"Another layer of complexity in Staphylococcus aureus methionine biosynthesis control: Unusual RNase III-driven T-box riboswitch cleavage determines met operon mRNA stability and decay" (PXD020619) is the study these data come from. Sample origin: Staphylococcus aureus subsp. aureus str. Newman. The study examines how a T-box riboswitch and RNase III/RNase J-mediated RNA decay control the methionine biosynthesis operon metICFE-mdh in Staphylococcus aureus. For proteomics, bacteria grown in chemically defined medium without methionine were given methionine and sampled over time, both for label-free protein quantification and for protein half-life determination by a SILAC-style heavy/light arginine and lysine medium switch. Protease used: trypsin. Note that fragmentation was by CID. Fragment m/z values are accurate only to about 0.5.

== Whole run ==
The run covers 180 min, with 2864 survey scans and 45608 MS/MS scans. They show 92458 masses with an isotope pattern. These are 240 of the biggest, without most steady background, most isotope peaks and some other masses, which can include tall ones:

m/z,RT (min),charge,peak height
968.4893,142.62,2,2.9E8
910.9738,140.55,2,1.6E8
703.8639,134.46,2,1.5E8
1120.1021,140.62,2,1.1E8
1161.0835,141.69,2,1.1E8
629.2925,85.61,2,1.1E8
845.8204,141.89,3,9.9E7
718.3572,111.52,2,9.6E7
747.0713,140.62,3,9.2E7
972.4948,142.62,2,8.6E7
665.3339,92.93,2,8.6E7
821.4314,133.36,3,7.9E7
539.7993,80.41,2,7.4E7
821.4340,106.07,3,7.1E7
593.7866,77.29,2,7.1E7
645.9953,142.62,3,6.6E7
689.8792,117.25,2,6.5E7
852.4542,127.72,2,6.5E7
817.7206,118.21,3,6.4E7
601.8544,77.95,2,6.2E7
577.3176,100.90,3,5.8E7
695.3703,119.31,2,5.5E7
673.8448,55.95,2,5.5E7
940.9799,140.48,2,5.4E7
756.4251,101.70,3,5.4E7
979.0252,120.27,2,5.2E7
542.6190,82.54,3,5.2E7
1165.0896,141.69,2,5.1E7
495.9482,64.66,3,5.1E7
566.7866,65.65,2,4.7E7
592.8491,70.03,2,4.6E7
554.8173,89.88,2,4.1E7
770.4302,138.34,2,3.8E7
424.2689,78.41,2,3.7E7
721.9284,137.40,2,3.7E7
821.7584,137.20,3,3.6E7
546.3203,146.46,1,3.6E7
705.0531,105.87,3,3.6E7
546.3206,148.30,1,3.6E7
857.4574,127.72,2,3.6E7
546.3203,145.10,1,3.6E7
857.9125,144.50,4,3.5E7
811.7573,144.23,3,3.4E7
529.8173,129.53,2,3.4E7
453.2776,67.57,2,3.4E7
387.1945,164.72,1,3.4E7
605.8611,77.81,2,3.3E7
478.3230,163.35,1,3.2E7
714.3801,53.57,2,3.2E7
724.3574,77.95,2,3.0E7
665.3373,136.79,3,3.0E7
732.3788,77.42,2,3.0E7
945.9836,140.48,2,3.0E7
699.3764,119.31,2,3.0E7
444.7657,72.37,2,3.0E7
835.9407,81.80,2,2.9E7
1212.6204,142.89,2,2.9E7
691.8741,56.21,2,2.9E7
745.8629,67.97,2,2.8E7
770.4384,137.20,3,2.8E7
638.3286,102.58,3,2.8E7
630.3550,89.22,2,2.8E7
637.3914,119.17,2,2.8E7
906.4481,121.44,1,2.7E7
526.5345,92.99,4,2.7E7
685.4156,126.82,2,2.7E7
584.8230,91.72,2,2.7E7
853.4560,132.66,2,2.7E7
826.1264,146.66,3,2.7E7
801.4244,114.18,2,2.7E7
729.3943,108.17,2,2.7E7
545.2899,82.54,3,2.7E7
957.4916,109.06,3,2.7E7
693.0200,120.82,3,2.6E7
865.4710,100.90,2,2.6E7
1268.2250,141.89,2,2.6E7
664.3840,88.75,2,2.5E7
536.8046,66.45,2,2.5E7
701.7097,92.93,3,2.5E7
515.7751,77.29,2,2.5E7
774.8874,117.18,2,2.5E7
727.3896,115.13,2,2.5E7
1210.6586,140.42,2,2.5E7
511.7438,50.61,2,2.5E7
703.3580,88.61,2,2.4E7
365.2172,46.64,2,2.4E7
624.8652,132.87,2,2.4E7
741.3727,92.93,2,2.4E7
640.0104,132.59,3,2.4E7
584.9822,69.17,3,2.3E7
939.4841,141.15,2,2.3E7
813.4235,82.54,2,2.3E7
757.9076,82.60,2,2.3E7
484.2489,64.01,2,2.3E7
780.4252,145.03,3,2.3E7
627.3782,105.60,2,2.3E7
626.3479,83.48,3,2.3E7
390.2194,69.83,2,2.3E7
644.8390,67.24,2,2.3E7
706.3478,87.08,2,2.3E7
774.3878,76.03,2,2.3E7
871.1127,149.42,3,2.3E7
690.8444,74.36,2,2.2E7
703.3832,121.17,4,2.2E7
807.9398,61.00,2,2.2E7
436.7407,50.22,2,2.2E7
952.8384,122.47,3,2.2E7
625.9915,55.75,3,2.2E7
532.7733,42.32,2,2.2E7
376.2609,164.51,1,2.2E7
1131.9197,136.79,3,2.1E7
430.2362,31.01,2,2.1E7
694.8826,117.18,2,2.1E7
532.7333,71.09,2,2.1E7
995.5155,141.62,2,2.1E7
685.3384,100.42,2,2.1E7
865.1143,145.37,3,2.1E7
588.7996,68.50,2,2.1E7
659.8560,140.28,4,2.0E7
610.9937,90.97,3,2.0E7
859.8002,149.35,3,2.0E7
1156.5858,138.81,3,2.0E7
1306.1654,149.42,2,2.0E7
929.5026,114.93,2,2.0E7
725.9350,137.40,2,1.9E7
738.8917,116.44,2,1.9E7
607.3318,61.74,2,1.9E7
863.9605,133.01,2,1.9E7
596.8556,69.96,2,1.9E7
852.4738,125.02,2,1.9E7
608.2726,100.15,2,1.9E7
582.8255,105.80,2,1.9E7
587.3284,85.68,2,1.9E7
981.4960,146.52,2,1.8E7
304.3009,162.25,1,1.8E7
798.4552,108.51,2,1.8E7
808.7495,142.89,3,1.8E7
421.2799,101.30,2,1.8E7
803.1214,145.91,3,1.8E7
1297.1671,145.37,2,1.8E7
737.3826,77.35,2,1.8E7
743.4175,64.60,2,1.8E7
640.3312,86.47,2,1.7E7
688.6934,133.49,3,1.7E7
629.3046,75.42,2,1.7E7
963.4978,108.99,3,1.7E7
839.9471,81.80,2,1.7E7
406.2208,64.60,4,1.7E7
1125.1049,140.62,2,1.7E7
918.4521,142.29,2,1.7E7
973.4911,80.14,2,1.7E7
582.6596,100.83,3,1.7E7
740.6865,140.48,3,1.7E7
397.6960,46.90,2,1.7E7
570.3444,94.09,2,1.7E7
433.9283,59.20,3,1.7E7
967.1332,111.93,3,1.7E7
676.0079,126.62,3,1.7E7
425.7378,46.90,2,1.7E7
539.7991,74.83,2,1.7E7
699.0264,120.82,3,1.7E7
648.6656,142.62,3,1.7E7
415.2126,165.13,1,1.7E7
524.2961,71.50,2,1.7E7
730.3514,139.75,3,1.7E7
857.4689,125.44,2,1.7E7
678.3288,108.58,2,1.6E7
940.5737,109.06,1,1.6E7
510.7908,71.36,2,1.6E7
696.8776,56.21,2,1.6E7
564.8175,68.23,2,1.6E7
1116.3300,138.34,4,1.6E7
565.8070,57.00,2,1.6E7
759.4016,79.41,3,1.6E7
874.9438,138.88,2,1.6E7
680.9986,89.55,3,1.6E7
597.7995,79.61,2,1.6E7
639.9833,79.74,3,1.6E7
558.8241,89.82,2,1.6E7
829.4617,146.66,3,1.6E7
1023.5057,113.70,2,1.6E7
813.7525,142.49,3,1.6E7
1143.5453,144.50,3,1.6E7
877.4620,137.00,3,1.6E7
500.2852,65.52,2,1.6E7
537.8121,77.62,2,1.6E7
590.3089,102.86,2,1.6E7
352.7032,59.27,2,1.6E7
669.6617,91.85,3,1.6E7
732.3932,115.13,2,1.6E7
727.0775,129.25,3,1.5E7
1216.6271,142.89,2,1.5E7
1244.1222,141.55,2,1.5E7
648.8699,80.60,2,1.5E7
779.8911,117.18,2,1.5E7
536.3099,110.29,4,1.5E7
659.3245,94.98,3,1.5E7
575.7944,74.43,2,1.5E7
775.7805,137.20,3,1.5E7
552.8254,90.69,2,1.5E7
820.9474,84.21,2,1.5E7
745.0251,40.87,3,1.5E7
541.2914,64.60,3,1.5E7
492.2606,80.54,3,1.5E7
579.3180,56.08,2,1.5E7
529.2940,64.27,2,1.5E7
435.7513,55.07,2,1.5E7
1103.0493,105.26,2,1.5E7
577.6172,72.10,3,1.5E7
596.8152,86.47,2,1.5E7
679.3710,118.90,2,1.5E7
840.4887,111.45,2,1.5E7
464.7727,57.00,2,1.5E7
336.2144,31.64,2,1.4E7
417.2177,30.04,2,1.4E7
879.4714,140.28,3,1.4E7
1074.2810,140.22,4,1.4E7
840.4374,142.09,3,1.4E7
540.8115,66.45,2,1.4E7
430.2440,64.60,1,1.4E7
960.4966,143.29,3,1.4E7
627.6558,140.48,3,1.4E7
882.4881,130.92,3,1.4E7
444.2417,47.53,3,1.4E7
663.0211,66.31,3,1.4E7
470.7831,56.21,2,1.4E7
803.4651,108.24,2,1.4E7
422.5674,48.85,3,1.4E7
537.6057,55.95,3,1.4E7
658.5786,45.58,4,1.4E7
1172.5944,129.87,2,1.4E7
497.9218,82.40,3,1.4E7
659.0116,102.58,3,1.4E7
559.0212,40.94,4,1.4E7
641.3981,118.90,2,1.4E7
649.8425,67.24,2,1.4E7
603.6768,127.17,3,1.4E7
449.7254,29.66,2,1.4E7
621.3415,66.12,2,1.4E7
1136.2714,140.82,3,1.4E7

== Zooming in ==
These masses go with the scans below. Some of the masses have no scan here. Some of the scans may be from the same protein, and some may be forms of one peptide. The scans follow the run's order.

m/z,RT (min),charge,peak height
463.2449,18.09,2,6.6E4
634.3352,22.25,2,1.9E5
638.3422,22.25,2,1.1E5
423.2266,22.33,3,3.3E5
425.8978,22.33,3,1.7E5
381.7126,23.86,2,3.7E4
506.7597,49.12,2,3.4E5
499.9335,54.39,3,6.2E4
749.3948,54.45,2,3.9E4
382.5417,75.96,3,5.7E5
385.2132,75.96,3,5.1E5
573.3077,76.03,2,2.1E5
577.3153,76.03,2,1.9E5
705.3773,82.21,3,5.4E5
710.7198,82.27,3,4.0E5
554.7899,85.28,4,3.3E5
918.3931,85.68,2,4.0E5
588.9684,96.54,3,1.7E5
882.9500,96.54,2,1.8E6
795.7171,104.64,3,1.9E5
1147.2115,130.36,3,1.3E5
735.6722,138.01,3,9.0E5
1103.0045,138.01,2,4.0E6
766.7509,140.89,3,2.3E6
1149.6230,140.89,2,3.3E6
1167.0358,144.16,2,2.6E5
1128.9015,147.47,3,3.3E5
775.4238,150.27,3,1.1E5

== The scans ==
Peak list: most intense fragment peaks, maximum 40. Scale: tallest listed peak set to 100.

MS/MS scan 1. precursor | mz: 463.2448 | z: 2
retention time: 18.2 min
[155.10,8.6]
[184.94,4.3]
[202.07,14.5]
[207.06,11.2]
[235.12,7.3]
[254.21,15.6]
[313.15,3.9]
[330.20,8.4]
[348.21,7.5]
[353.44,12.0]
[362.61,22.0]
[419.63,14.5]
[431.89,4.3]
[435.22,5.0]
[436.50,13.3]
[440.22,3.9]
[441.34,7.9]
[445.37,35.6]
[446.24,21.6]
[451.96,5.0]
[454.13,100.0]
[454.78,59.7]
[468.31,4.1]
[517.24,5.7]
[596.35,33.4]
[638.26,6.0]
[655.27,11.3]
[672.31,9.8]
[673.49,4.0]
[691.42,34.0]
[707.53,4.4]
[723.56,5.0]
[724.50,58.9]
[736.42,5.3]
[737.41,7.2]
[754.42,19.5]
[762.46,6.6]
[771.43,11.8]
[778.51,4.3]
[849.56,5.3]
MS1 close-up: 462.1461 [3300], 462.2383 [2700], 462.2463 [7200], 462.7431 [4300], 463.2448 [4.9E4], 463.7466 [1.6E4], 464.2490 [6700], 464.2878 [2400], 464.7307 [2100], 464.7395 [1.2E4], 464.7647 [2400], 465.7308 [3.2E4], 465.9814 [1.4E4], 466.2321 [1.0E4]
Proposed peptides:
1) SNQQDVVK[+8.0142], confident
From: Ferritin/DPS domain-containing protein (NWMN_2043, A0A0H3KI14)
Annotation:
- y1, 155.10
- b2-NH3, 184.94
- b2, 202.07
- y2, 254.21
- b3-NH3, 313.15
- b3, 330.20
- y6²⁺, 362.61
- y7²⁺, 419.63
- b4-H2O, 440.22
- p-H2O²⁺, 454.13
- y4, 468.31
- y5, 596.35
- b6-NH3, 655.27
- b6, 672.31
- b6 isotope, 673.49
- y6, 724.50
- b7-NH3, 754.42
- b7, 771.43

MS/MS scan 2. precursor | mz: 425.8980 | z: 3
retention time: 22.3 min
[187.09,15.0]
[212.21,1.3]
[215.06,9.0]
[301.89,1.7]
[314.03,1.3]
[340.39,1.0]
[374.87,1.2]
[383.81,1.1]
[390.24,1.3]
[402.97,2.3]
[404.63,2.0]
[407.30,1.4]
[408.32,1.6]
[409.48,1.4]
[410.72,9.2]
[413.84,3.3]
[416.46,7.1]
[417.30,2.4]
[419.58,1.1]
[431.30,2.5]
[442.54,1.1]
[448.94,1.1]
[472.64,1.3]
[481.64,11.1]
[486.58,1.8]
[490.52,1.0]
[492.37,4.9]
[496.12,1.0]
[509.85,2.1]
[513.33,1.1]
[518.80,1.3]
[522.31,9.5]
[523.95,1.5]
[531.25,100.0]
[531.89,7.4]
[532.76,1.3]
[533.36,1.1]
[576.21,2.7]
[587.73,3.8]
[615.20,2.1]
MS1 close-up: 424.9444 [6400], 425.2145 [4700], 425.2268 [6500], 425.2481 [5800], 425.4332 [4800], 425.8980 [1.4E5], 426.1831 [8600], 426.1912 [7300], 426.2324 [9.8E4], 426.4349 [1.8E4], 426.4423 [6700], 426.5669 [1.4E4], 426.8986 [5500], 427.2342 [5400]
Proposed peptides:
1) TLVTHQTGPEGK[+8.0142], confident
From: Succinate--CoA ligase [ADP-forming] subunit beta (sucC, A6QGE5)
Annotation:
- a2, 187.09
- b2, 215.06
- b8-H2O²⁺, 410.72
- y8²⁺, 431.30
- y9²⁺, 481.64
- y10-H2O²⁺, 522.31
- y10²⁺, 531.25
- y11²⁺, 587.73

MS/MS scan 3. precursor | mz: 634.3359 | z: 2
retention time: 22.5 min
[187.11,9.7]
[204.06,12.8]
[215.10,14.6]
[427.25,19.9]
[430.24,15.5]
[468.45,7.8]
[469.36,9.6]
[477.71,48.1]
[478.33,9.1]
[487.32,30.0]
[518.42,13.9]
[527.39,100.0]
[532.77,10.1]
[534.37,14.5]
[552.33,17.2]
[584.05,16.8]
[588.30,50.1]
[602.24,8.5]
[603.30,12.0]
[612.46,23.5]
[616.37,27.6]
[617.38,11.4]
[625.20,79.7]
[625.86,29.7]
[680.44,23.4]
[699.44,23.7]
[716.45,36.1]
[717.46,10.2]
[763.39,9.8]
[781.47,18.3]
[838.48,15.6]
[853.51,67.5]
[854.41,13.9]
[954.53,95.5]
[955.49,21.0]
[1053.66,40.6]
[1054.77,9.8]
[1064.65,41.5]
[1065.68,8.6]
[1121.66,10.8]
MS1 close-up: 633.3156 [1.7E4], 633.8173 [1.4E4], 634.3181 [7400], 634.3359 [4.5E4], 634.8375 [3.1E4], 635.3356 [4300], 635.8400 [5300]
Compared with scan 2, this peptide measures about 8.01 Da lighter. Recurring here: scan 2's b2. Shifted by that mass, divided by the ion's charge: scan 2's y8²⁺ to 427.25, y9²⁺ to 477.71, y10²⁺ to 527.39, y11²⁺ to 584.05.
Proposed peptides:
1) TLVTHQTGPEGK, confident
From: Succinate--CoA ligase [ADP-forming] subunit beta (sucC, A6QGE5)
Annotation:
- a2 or y2-NH3, 187.11
- y2, 204.06
- b2, 215.10
- y8²⁺, 427.25
- y4, 430.24
- b9²⁺, 468.45
- y9²⁺, 477.71
- y5, 487.32
- y10-H2O²⁺, 518.42
- y10²⁺, 527.39
- b5-H2O, 534.37
- b5, 552.33
- y11²⁺, 584.05
- y6, 588.30
- p-H2O²⁺, 625.20
- b6, 680.44
- y7-NH3, 699.44
- y7, 716.45
- y7 isotope, 717.46
- b7-H2O, 763.39
- b7, 781.47
- b8, 838.48
- y8, 853.51
- y8 isotope, 854.41
- y9, 954.53
- y9 isotope, 955.49
- y10, 1053.66
- y10 isotope, 1054.77
- b10, 1064.65
- b10 isotope, 1065.68
- b11, 1121.66

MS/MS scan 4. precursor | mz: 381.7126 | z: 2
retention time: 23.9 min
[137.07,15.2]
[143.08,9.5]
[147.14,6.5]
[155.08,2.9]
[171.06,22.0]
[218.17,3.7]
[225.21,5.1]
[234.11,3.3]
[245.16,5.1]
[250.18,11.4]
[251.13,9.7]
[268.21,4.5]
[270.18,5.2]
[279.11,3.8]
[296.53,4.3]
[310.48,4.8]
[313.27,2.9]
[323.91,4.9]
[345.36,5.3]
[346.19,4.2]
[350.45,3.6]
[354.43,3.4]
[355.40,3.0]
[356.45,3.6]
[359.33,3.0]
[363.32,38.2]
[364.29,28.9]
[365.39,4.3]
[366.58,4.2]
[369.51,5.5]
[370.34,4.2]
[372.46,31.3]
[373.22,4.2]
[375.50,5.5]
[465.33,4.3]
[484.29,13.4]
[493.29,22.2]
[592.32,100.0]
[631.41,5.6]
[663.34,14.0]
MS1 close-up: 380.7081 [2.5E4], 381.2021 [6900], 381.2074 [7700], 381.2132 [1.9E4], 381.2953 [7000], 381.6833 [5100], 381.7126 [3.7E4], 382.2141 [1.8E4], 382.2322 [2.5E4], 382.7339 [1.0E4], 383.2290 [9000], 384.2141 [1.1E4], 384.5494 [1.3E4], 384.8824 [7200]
Proposed peptides:
1) VAVSQMK, probable
From: Copper chaperone CopZ (copZ, A6QK48)
Annotation:
- a2, 143.08
- y1, 147.14
- b2, 171.06
- b3, 270.18
- p-H2O²⁺, 372.46
- y4, 493.29
- y5, 592.32
- y6, 663.34

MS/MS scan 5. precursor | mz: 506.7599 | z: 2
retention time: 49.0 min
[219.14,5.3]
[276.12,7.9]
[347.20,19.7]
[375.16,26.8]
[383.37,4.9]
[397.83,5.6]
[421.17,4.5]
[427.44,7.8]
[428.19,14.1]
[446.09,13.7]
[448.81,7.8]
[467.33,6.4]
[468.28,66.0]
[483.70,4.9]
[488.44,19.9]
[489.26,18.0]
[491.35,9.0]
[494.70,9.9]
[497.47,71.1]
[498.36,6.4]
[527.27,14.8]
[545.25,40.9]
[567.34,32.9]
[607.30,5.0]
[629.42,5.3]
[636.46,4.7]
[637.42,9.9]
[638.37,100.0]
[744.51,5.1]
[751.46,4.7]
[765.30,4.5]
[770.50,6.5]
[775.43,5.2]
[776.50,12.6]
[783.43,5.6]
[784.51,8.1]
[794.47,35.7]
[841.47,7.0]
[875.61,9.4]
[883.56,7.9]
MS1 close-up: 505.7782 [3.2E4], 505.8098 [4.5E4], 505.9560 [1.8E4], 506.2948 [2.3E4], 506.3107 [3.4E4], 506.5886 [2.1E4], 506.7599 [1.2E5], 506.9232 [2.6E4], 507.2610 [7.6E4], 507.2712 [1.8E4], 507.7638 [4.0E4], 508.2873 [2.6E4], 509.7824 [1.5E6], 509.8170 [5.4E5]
Proposed peptides:
1) SMGVAVPEGR[+10.0083], confident
From: Succinate--CoA ligase [ADP-forming] subunit beta (sucC, A6QGE5)
Annotation:
- b2, 219.14
- b3, 276.12
- a4, 347.20
- b4, 375.16
- y8²⁺, 397.83
- b5-H2O, 428.19
- b5, 446.09
- y4, 468.28
- p-H2O²⁺, 497.47
- b6-H2O, 527.27
- b6, 545.25
- y5, 567.34
- y6, 638.37
- y8-H2O, 776.50
- y8, 794.47

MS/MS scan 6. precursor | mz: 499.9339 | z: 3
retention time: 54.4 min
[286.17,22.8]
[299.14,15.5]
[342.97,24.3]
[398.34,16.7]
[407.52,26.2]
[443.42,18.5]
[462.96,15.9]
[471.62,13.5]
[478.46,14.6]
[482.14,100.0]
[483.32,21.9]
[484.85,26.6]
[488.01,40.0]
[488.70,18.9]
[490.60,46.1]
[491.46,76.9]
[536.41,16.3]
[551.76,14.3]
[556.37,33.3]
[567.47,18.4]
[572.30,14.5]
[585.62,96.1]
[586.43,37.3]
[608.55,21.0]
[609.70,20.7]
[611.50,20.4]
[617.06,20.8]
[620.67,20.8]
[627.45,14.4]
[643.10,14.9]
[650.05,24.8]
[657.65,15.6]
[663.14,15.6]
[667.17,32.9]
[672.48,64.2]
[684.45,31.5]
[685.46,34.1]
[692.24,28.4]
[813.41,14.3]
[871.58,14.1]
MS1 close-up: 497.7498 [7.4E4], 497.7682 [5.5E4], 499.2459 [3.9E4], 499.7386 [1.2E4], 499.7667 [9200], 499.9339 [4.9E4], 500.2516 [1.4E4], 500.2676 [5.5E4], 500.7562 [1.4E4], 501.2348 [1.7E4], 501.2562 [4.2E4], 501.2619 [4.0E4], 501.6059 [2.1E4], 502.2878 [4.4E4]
Proposed peptides:
1) R[+10.0083]LYIEEGC[+57.0215]AIQK[+8.0142], confident
From: Succinate--CoA ligase [ADP-forming] subunit beta (sucC, A6QGE5)
Annotation:
- y6²⁺, 342.97
- y7²⁺, 407.52
- b3, 443.42
- b9²⁺, 551.76
- b4, 556.37
- b10²⁺, 608.55
- y5, 627.45
- b11²⁺, 672.48
- y6, 684.45
- b5, 685.46
- y7, 813.41
- b7, 871.58

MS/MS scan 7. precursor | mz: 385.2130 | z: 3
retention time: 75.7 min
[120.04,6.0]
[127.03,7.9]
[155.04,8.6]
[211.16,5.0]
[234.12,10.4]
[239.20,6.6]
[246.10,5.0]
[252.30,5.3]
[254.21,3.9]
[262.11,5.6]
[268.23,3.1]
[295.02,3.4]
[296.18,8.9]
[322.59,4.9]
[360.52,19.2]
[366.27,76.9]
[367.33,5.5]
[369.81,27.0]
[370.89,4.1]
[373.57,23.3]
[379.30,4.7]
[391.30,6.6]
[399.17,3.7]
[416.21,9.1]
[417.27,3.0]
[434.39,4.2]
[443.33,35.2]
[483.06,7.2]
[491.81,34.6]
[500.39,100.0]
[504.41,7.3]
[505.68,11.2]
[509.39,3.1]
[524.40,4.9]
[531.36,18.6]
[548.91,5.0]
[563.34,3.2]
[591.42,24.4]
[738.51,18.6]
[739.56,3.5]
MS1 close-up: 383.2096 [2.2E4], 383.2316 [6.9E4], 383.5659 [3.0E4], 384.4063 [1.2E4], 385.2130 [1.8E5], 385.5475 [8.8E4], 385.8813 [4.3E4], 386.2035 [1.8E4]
Proposed peptides:
1) GPNFFSLHVK[+8.0142], confident
From: Ferritin/DPS domain-containing protein (NWMN_2043, A0A0H3KI14)
Annotation:
- imm(F), 120.04
- b2 or y1, 155.04
- y2, 254.21
- y5²⁺ or y7³⁺, 296.18
- y9³⁺, 366.27
- y6²⁺, 369.81
- y3, 391.30
- b4-NH3, 399.17
- b4, 416.21
- b4 isotope, 417.27
- y7²⁺, 443.33
- y8²⁺ or b9²⁺, 500.39
- y4, 504.41
- y9²⁺, 548.91
- b5, 563.34
- y5, 591.42
- y6, 738.51
- y6 isotope, 739.56

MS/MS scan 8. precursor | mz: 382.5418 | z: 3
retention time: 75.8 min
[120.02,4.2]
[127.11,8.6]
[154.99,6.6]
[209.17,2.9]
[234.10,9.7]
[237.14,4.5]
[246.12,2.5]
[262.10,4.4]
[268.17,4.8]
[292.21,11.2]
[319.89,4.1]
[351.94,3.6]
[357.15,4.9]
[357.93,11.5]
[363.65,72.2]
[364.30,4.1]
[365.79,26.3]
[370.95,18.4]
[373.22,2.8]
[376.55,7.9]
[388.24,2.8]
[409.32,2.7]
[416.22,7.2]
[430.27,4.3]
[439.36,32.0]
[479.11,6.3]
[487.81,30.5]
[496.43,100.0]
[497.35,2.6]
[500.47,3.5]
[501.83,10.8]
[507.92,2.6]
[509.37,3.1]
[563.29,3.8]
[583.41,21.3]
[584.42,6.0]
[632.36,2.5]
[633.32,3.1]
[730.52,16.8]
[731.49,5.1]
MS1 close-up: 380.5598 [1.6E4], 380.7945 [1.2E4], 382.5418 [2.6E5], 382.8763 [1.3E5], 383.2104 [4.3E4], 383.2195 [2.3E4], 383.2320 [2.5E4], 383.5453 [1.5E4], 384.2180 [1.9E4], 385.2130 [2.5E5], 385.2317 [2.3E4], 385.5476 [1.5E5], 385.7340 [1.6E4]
Against scan 7, this peptide measures about 8.01 Da lighter. Recurring here: that scan's b4 and b5. Shifted by that mass, divided by the ion's charge: that scan's y5 to 583.41, y6 to 730.52, y6²⁺ to 365.79, y7²⁺ to 439.36, y9³⁺ to 363.65.
Proposed peptides:
1) GPNFFSLHVK, confident
From: Ferritin/DPS domain-containing protein (NWMN_2043, A0A0H3KI14)
Annotation:
- a2, 127.11
- y5²⁺, 292.21
- y9³⁺, 363.65
- y6²⁺, 365.79
- b7-H2O²⁺, 373.22
- a4, 388.24
- b4, 416.22
- y7²⁺, 439.36
- y4 or y8²⁺, 496.43
- b9²⁺, 500.47
- b5, 563.29
- y5, 583.41
- y5 isotope, 584.42
- b6-H2O, 632.36
- b6-NH3, 633.32
- y6, 730.52
- y6 isotope, 731.49

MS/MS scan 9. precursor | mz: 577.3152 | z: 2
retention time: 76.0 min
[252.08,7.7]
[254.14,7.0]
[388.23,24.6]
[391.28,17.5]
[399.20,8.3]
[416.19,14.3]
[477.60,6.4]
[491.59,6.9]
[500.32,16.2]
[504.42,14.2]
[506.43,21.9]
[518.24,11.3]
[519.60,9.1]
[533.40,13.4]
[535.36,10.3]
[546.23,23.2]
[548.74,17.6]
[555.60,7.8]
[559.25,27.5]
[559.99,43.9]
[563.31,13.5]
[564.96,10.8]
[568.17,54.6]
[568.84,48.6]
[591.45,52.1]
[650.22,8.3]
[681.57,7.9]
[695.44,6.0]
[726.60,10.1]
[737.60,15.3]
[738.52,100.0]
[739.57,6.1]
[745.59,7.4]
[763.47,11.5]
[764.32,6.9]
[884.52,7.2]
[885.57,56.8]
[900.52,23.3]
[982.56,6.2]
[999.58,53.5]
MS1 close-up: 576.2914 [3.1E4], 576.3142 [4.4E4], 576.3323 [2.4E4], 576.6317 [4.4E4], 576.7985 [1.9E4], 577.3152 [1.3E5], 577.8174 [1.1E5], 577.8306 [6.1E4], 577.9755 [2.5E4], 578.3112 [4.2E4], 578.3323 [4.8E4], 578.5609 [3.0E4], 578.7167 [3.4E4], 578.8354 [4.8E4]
Same neutral mass as scan 7, in a different charge state and at about the same time. The peaks in common include that scan's b4, b5, y2, y3, y4, y5 and y6.
Proposed peptides:
1) GPNFFSLHVK[+8.0142], confident
From: Ferritin/DPS domain-containing protein (NWMN_2043, A0A0H3KI14)
Annotation:
- b3-NH3, 252.08
- y2, 254.14
- a4, 388.23
- y3, 391.28
- b4-NH3, 399.20
- b4, 416.19
- y8²⁺ or b9²⁺, 500.32
- y4, 504.42
- a5, 535.36
- b5-NH3, 546.23
- b5, 563.31
- p-H2O²⁺, 568.17
- y5, 591.45
- b6, 650.22
- y6, 738.52
- y6 isotope, 739.57
- b7, 763.47
- b7 isotope, 764.32
- y7, 885.57
- b8, 900.52
- y8, 999.58

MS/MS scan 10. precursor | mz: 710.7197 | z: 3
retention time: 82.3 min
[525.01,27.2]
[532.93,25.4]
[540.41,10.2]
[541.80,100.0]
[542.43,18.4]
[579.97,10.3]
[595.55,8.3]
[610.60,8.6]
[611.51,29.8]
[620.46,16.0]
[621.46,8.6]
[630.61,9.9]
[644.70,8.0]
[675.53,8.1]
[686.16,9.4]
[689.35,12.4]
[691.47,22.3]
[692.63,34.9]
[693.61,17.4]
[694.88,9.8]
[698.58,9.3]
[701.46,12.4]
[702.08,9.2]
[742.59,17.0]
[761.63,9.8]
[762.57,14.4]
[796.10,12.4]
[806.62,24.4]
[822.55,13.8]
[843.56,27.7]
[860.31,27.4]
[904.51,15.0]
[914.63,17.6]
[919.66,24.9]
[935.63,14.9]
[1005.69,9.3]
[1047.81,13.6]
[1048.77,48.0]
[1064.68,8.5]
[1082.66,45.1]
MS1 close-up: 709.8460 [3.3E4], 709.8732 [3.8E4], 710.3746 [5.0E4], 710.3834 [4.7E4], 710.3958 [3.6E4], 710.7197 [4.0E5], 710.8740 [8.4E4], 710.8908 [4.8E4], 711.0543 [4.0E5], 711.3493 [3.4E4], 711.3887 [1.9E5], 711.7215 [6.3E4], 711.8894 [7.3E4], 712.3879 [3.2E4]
Proposed peptides:
1) ILK[+8.0142]DSGLAIEPAATMAEGAQK[+8.0142], confident
From: Succinate--CoA ligase [ADP-forming] subunit beta (sucC, A6QGE5)
Annotation:
- b10²⁺, 525.01
- y5, 540.41
- y11²⁺, 541.80
- y6, 611.51
- b13²⁺, 644.70
- b14-H2O²⁺, 686.16
- y14²⁺, 698.58
- y7, 742.59
- b16²⁺, 796.10
- b8, 806.62
- y8, 843.56
- y9, 914.63
- b9, 919.66
- b10, 1048.77
- y11, 1082.66

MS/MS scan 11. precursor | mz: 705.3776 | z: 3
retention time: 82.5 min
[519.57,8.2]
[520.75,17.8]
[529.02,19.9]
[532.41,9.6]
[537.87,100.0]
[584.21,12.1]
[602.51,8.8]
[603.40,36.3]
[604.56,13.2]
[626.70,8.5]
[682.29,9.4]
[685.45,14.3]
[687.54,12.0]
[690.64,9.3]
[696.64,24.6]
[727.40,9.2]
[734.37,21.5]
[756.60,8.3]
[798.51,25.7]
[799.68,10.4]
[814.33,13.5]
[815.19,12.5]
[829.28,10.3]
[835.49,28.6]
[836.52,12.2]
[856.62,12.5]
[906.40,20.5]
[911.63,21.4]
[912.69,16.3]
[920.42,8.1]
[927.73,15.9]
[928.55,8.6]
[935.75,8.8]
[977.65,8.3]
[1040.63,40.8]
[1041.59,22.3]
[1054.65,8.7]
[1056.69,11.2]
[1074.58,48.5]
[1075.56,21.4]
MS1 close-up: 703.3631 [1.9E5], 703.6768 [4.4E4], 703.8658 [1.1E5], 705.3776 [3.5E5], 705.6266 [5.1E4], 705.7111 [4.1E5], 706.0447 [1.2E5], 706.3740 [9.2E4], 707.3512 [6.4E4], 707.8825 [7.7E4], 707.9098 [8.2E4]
Proposed peptides:
1) ILKDSGLAIEPAATMAEGAQK, confident
From: Succinate--CoA ligase [ADP-forming] subunit beta (sucC, A6QGE5)
Annotation:
- b10²⁺, 520.75
- y5, 532.41
- y11²⁺, 537.87
- y12²⁺, 602.51
- y6, 603.40
- y6 isotope, 604.56
- b7, 727.40
- y7, 734.37
- b15²⁺, 756.60
- b8, 798.51
- b8 isotope, 799.68
- y8, 835.49
- y8 isotope, 836.52
- b17²⁺, 856.62
- y9, 906.40
- b9, 911.63
- y10, 977.65
- b10, 1040.63
- b10 isotope, 1041.59
- y11, 1074.58
- y11 isotope, 1075.56

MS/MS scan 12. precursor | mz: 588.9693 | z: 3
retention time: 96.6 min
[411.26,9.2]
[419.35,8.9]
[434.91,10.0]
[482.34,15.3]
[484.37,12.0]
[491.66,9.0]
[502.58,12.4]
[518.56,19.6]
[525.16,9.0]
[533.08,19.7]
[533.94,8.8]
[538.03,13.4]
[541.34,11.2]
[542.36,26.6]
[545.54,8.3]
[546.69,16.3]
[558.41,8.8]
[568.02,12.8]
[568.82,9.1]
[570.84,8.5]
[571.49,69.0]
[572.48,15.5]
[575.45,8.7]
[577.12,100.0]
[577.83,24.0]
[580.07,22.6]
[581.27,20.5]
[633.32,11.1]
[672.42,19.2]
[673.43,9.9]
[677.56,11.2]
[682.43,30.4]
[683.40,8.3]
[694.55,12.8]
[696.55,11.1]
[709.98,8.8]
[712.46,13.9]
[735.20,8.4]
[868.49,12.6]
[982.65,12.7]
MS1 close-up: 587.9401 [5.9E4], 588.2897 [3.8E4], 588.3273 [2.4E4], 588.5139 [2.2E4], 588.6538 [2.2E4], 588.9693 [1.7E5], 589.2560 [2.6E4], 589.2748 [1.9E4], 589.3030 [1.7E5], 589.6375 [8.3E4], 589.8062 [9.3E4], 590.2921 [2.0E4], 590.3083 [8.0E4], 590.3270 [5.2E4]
Proposed peptides:
1) ELNQQVANWTVAYTK, confident
From: Ferritin/DPS domain-containing protein (NWMN_2043, A0A0H3KI14)
Annotation:
- y3, 411.26
- y7²⁺, 434.91
- y4, 482.34
- b9²⁺, 542.36
- y10²⁺, 577.12
- y6, 682.43
- y6 isotope, 683.40
- b6, 712.46
- y7, 868.49
- y8, 982.65

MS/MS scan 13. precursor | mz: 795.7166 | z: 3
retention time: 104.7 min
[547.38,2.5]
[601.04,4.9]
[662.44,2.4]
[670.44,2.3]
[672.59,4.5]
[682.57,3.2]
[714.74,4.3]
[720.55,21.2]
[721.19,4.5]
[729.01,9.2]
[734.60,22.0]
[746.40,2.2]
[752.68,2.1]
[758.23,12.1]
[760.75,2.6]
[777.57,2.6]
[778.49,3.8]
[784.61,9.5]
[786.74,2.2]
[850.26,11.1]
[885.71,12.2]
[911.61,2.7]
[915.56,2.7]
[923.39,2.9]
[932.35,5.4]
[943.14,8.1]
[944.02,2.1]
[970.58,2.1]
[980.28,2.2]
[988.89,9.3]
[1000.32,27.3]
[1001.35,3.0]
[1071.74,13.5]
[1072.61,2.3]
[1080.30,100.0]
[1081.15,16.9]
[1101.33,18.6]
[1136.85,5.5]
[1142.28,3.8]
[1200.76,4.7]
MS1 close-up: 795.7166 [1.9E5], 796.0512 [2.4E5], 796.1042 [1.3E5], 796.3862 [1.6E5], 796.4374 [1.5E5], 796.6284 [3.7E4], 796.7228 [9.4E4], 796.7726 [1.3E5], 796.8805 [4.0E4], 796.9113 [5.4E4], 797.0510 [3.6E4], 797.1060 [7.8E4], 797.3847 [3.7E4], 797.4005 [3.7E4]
Proposed peptides:
1) IIC[+57.0215]NDAIELNEYFKDGEVSR, confident
From: tRNA (guanine-N(7)-)-methyltransferase (trmB, A6QHT1)
Annotation:
- y5, 547.38
- y6, 662.44
- y11²⁺, 672.59
- y18³⁺ or y12-NH3²⁺, 720.55
- y12²⁺, 729.01
- y19³⁺, 758.23
- y13-H2O²⁺, 784.61
- y14²⁺, 850.26
- y15²⁺, 885.71
- y16²⁺, 943.14
- y17²⁺, 1000.32
- y18²⁺, 1080.30

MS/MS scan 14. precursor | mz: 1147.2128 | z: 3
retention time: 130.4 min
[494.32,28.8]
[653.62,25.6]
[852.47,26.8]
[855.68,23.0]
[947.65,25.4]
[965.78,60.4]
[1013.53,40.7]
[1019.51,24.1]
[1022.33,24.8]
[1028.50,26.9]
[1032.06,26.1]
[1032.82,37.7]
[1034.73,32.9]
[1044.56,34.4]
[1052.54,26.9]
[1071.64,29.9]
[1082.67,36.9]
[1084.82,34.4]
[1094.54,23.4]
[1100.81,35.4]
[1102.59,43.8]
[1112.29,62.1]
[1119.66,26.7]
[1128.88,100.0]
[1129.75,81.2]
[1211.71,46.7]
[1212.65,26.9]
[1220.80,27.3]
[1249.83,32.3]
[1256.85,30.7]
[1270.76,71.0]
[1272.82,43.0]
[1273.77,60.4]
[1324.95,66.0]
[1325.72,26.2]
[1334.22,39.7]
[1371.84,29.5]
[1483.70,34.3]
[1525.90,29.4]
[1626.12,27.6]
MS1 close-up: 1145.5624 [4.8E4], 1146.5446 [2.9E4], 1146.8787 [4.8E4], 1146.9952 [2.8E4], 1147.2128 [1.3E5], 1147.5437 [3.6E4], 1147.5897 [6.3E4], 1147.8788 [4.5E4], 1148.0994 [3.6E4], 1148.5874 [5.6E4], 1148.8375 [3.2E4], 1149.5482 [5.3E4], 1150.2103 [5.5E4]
Proposed peptides:
1) SAVESALNNIDGVTSADVNLENGQVSVQYDDSK as its M+1 isotope, unlikely
From: Copper chaperone CopZ (copZ, A6QK48), if the peptide is right
Annotation:
- y9-H2O, 1022.33
- y19²⁺, 1034.73
- y20²⁺, 1084.82
- y23²⁺, 1220.80
- b25²⁺, 1249.83
- b13, 1270.76
- y25²⁺, 1334.22
- b14, 1371.84
- y28²⁺, 1483.70

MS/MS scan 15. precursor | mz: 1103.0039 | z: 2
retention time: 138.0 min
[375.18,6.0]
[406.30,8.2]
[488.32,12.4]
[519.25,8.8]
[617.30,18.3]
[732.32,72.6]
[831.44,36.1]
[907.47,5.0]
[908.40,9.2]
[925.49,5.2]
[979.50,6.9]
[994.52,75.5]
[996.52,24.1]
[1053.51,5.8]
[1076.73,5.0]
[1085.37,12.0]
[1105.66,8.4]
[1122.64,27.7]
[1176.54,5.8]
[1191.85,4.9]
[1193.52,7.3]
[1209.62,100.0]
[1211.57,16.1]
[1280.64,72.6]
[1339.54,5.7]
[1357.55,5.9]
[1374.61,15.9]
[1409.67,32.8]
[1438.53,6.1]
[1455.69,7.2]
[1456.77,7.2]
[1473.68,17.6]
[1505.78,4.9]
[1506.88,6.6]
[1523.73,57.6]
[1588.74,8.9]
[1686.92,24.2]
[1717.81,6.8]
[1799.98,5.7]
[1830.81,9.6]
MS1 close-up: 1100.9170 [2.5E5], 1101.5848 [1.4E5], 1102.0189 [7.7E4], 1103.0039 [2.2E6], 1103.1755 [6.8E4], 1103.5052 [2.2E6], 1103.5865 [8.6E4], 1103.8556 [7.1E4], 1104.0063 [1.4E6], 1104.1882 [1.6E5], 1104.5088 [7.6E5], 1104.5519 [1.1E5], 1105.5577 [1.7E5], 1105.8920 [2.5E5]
Proposed peptides:
1) FEELYNEASQYVDELAER, confident
From: Ferritin/DPS domain-containing protein (NWMN_2043, A0A0H3KI14)
Annotation:
- y3, 375.18
- b3, 406.30
- y4, 488.32
- b4, 519.25
- y5, 617.30
- y6, 732.32
- y7, 831.44
- b7-H2O, 907.47
- b7-NH3, 908.40
- b7, 925.49
- b8-NH3, 979.50
- y8, 994.52
- b8, 996.52
- y9, 1122.64
- b10-H2O, 1193.52
- y10, 1209.62
- b10, 1211.57
- y11, 1280.64
- b11-NH3, 1357.55
- b11, 1374.61
- y12, 1409.67
- b12-H2O, 1455.69
- b12, 1473.68
- y13-H2O, 1505.78
- y13, 1523.73
- b13, 1588.74
- y14, 1686.92
- b14, 1717.81
- y15, 1799.98
- b15, 1830.81

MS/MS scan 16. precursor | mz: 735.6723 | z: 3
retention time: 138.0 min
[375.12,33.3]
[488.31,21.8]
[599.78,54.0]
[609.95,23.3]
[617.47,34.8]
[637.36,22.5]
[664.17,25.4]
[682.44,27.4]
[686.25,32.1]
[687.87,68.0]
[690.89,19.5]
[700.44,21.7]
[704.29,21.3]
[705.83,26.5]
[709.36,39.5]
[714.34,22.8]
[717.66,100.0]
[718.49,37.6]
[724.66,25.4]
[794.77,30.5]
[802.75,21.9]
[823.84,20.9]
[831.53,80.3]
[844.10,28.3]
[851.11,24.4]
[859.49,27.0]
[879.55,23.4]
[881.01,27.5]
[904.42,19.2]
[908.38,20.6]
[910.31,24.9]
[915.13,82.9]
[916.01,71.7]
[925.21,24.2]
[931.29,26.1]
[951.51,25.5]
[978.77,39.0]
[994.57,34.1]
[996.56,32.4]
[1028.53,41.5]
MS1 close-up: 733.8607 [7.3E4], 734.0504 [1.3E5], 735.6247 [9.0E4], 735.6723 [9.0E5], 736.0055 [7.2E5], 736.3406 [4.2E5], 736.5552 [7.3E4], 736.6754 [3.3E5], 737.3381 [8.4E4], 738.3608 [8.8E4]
Same neutral mass as scan 15, at another charge and at about the same time. The peaks in common include that scan's b8, y3, y4, y5, y7 and y8.
Proposed peptides:
1) FEELYNEASQYVDELAER, confident
From: Ferritin/DPS domain-containing protein (NWMN_2043, A0A0H3KI14)
Annotation:
- y3, 375.12
- y4, 488.31
- y5, 617.47
- b5, 682.44
- b11²⁺, 687.87
- b13²⁺, 794.77
- y7, 831.53
- y14²⁺, 844.10
- b14²⁺, 859.49
- b7-NH3, 908.38
- b16²⁺, 951.51
- y8, 994.57
- b8, 996.56

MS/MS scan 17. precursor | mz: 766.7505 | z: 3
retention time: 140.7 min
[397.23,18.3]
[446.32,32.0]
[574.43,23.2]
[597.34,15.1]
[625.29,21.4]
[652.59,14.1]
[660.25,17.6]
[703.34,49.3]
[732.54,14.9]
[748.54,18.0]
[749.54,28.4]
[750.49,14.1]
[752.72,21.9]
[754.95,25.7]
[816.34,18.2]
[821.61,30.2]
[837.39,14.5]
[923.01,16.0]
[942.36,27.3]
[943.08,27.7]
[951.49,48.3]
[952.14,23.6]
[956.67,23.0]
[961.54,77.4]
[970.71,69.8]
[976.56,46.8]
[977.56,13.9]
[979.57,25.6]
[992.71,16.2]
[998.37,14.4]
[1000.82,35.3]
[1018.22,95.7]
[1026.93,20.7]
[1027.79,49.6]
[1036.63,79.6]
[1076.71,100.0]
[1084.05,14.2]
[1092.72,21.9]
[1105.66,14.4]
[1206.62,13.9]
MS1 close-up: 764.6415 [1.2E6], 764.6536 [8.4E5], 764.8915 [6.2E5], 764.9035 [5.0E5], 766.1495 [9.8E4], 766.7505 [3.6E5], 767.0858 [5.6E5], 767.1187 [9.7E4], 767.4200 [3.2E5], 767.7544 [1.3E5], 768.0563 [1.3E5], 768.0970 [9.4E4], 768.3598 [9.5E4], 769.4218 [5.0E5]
Proposed peptides:
1) ILAVGGNPVGTLTEC[+57.0215]LEQSIVK, confident
From: Ferritin/DPS domain-containing protein (NWMN_2043, A0A0H3KI14)
Annotation:
- b4, 397.23
- y4, 446.32
- y5, 574.43
- b13²⁺ or a7, 597.34
- b7, 625.29
- y11²⁺, 660.25
- y6, 703.34
- y7, 816.34
- b9, 821.61
- y15²⁺, 837.39
- y17²⁺, 923.01
- y18²⁺, 951.49
- b19-H2O²⁺ or b11-H2O, 961.54
- b19²⁺, 970.71
- y8, 976.56
- y8 isotope, 977.56
- b11, 979.57
- y19²⁺, 1000.82
- b20-H2O²⁺, 1018.22
- b20²⁺, 1026.93
- y20²⁺, 1036.63
- b21²⁺, 1076.71
- y21-H2O²⁺, 1084.05
- b12, 1092.72
- y9, 1105.66
- y10, 1206.62

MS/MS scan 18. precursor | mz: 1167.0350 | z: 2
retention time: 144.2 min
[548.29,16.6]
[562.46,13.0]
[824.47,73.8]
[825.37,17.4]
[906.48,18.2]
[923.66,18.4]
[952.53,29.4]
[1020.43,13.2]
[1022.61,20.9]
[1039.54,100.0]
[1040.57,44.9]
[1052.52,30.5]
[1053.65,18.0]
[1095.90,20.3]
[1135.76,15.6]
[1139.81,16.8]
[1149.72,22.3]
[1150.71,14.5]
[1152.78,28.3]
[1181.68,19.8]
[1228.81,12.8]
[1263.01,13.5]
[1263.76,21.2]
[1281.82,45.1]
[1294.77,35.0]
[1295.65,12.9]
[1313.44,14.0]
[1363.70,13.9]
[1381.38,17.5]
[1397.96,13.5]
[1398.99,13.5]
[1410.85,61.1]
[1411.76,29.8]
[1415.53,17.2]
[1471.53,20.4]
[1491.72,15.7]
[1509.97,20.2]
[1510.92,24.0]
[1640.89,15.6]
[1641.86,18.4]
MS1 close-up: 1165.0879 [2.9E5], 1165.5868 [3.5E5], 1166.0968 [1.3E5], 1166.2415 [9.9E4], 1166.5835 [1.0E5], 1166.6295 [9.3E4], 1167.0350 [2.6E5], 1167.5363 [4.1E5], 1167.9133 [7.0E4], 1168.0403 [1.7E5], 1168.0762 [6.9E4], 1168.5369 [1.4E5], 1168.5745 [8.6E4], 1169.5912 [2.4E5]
Proposed peptides:
1) [+57.0215]-GYSAEQMVEELSQDFTNISK, unlikely
From: Ferritin/DPS domain-containing protein (NWMN_2043, A0A0H3KI14), if the peptide is right
Annotation:
- y5, 562.46
- b7 or y7, 824.47
- b8-NH3, 906.48
- b8, 923.66
- y8, 952.53
- y9-NH3, 1022.61
- y9, 1039.54
- y9 isotope, 1040.57
- b9, 1052.52
- b9 isotope, 1053.65
- y10-NH3, 1135.76
- y10, 1152.78
- b10, 1181.68
- y11-H2O, 1263.76
- y11, 1281.82
- b11, 1294.77
- b11 isotope, 1295.65
- b12-H2O, 1363.70
- y12, 1410.85
- y12 isotope, 1411.76
- b13-H2O, 1491.72
- y13 or b13, 1509.97
- y14, 1640.89
- y14 isotope, 1641.86

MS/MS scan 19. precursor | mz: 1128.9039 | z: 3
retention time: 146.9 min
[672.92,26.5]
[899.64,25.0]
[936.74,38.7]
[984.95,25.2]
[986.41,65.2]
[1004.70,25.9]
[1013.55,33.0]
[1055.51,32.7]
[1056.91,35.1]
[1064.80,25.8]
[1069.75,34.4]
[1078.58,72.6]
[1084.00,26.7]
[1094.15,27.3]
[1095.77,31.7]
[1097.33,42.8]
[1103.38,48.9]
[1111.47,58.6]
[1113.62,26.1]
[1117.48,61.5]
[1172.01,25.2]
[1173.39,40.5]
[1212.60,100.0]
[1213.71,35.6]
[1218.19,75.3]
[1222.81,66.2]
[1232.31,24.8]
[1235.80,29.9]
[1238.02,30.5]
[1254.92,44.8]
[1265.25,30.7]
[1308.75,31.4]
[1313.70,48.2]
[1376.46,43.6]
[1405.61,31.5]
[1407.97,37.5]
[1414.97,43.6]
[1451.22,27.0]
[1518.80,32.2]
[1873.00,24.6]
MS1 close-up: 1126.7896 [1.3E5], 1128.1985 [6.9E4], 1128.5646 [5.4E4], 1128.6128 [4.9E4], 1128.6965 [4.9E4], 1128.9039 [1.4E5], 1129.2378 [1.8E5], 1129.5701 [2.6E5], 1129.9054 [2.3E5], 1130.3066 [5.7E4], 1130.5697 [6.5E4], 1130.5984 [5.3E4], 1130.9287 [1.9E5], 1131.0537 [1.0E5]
Proposed peptides: no confident match

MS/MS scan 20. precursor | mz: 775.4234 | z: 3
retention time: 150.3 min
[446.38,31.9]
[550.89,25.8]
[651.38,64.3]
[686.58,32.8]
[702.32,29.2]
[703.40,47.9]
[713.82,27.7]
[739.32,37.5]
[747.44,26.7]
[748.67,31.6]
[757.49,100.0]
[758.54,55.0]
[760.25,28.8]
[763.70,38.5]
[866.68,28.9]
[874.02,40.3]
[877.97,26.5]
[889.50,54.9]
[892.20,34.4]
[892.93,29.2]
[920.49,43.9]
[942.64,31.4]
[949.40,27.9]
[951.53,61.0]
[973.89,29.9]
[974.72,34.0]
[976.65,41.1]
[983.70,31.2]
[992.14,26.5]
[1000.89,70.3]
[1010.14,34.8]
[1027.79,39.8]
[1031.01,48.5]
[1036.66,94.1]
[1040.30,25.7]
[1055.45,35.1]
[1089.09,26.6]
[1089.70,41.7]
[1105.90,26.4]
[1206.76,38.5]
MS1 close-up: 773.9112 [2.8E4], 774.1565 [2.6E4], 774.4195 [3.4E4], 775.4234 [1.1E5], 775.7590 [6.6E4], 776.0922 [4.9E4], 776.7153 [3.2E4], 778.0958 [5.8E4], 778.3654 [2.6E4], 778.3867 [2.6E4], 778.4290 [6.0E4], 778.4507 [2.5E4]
Relative to scan 17, the neutral mass is about 26.02 Da heavier. Recurring here: that scan's y4, y6, y8, y9, y10, y18²⁺ and y20²⁺. Shifted by that mass, divided by the ion's charge: that scan's b7 to 651.38, b19²⁺ to 983.70, b20²⁺ to 1040.30, b21²⁺ to 1089.70.
Proposed peptides:
1) [+26.0157]-ILAVGGNPVGTLTEC[+57.0215]LEQSIVK, likely
From: Ferritin/DPS domain-containing protein (NWMN_2043, A0A0H3KI14), if the peptide is right
Annotation:
- y4, 446.38
- b12-H2O²⁺, 550.89
- b7, 651.38
- y12-H2O²⁺ or y12-NH3²⁺, 702.32
- y6, 703.40
- y13²⁺, 739.32
- b8, 748.67
- y18²⁺, 951.53
- b19-H2O²⁺, 974.72
- y8, 976.65
- b19²⁺, 983.70
- y19-H2O²⁺, 992.14
- y20²⁺, 1036.66
- b20²⁺, 1040.30
- b21²⁺, 1089.70
- y9, 1105.90
- y10, 1206.76

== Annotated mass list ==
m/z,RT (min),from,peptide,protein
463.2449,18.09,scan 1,SNQQDVVK[+8.0142],Ferritin/DPS domain-containing protein (A0A0H3KI14)
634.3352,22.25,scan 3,TLVTHQTGPEGK,sucC
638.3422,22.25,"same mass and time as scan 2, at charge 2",TLVTHQTGPEGK[+8.0142],sucC
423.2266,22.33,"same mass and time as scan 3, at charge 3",TLVTHQTGPEGK,sucC
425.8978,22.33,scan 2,TLVTHQTGPEGK[+8.0142],sucC
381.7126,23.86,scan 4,VAVSQMK,copZ
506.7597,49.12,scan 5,SMGVAVPEGR[+10.0083],sucC
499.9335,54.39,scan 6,R[+10.0083]LYIEEGC[+57.0215]AIQK[+8.0142],sucC
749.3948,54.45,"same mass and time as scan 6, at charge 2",R[+10.0083]LYIEEGC[+57.0215]AIQK[+8.0142],sucC
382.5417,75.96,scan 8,GPNFFSLHVK,Ferritin/DPS domain-containing protein (A0A0H3KI14)
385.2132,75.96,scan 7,GPNFFSLHVK[+8.0142],Ferritin/DPS domain-containing protein (A0A0H3KI14)
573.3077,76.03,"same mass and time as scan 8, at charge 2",GPNFFSLHVK,Ferritin/DPS domain-containing protein (A0A0H3KI14)
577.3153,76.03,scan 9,GPNFFSLHVK[+8.0142],Ferritin/DPS domain-containing protein (A0A0H3KI14)
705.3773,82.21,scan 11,ILKDSGLAIEPAATMAEGAQK,sucC
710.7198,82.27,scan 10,ILK[+8.0142]DSGLAIEPAATMAEGAQK[+8.0142],sucC
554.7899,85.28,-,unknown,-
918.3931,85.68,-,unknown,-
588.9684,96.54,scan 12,ELNQQVANWTVAYTK,Ferritin/DPS domain-containing protein (A0A0H3KI14)
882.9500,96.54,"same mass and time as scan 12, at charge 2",ELNQQVANWTVAYTK,Ferritin/DPS domain-containing protein (A0A0H3KI14)
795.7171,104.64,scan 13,IIC[+57.0215]NDAIELNEYFKDGEVSR,trmB
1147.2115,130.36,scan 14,SAVESALNNIDGVTSADVNLENGQVSVQYDDSK as its M+1 isotope (only a guess),"copZ, if the peptide is right"
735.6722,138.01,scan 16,FEELYNEASQYVDELAER,Ferritin/DPS domain-containing protein (A0A0H3KI14)
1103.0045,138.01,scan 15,FEELYNEASQYVDELAER,Ferritin/DPS domain-containing protein (A0A0H3KI14)
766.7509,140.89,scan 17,ILAVGGNPVGTLTEC[+57.0215]LEQSIVK,Ferritin/DPS domain-containing protein (A0A0H3KI14)
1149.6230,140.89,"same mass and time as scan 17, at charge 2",ILAVGGNPVGTLTEC[+57.0215]LEQSIVK,Ferritin/DPS domain-containing protein (A0A0H3KI14)
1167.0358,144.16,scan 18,[+57.0215]-GYSAEQMVEELSQDFTNISK (only a guess),"Ferritin/DPS domain-containing protein (A0A0H3KI14), if the peptide is right"
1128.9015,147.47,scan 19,unknown,-
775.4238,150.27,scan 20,[+26.0157]-ILAVGGNPVGTLTEC[+57.0215]LEQSIVK (uncertain),"Ferritin/DPS domain-containing protein (A0A0H3KI14), if the peptide is right"

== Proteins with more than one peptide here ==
- Scans 1, 7, 8, 9, 12, 15, 16 and 17: 5 peptides of Ferritin/DPS domain-containing protein (NWMN_2043, A0A0H3KI14). These scans cover residues 2-24 and 34-83 of its 147 residues. Scans 18 and 20 may belong here too.
- Scans 2, 3, 5, 6, 10 and 11: 4 peptides of Succinate--CoA ligase [ADP-forming] subunit beta (sucC, A6QGE5). These scans cover residues 14-23, 80-91, 95-106 and 360-380 of its 388 residues.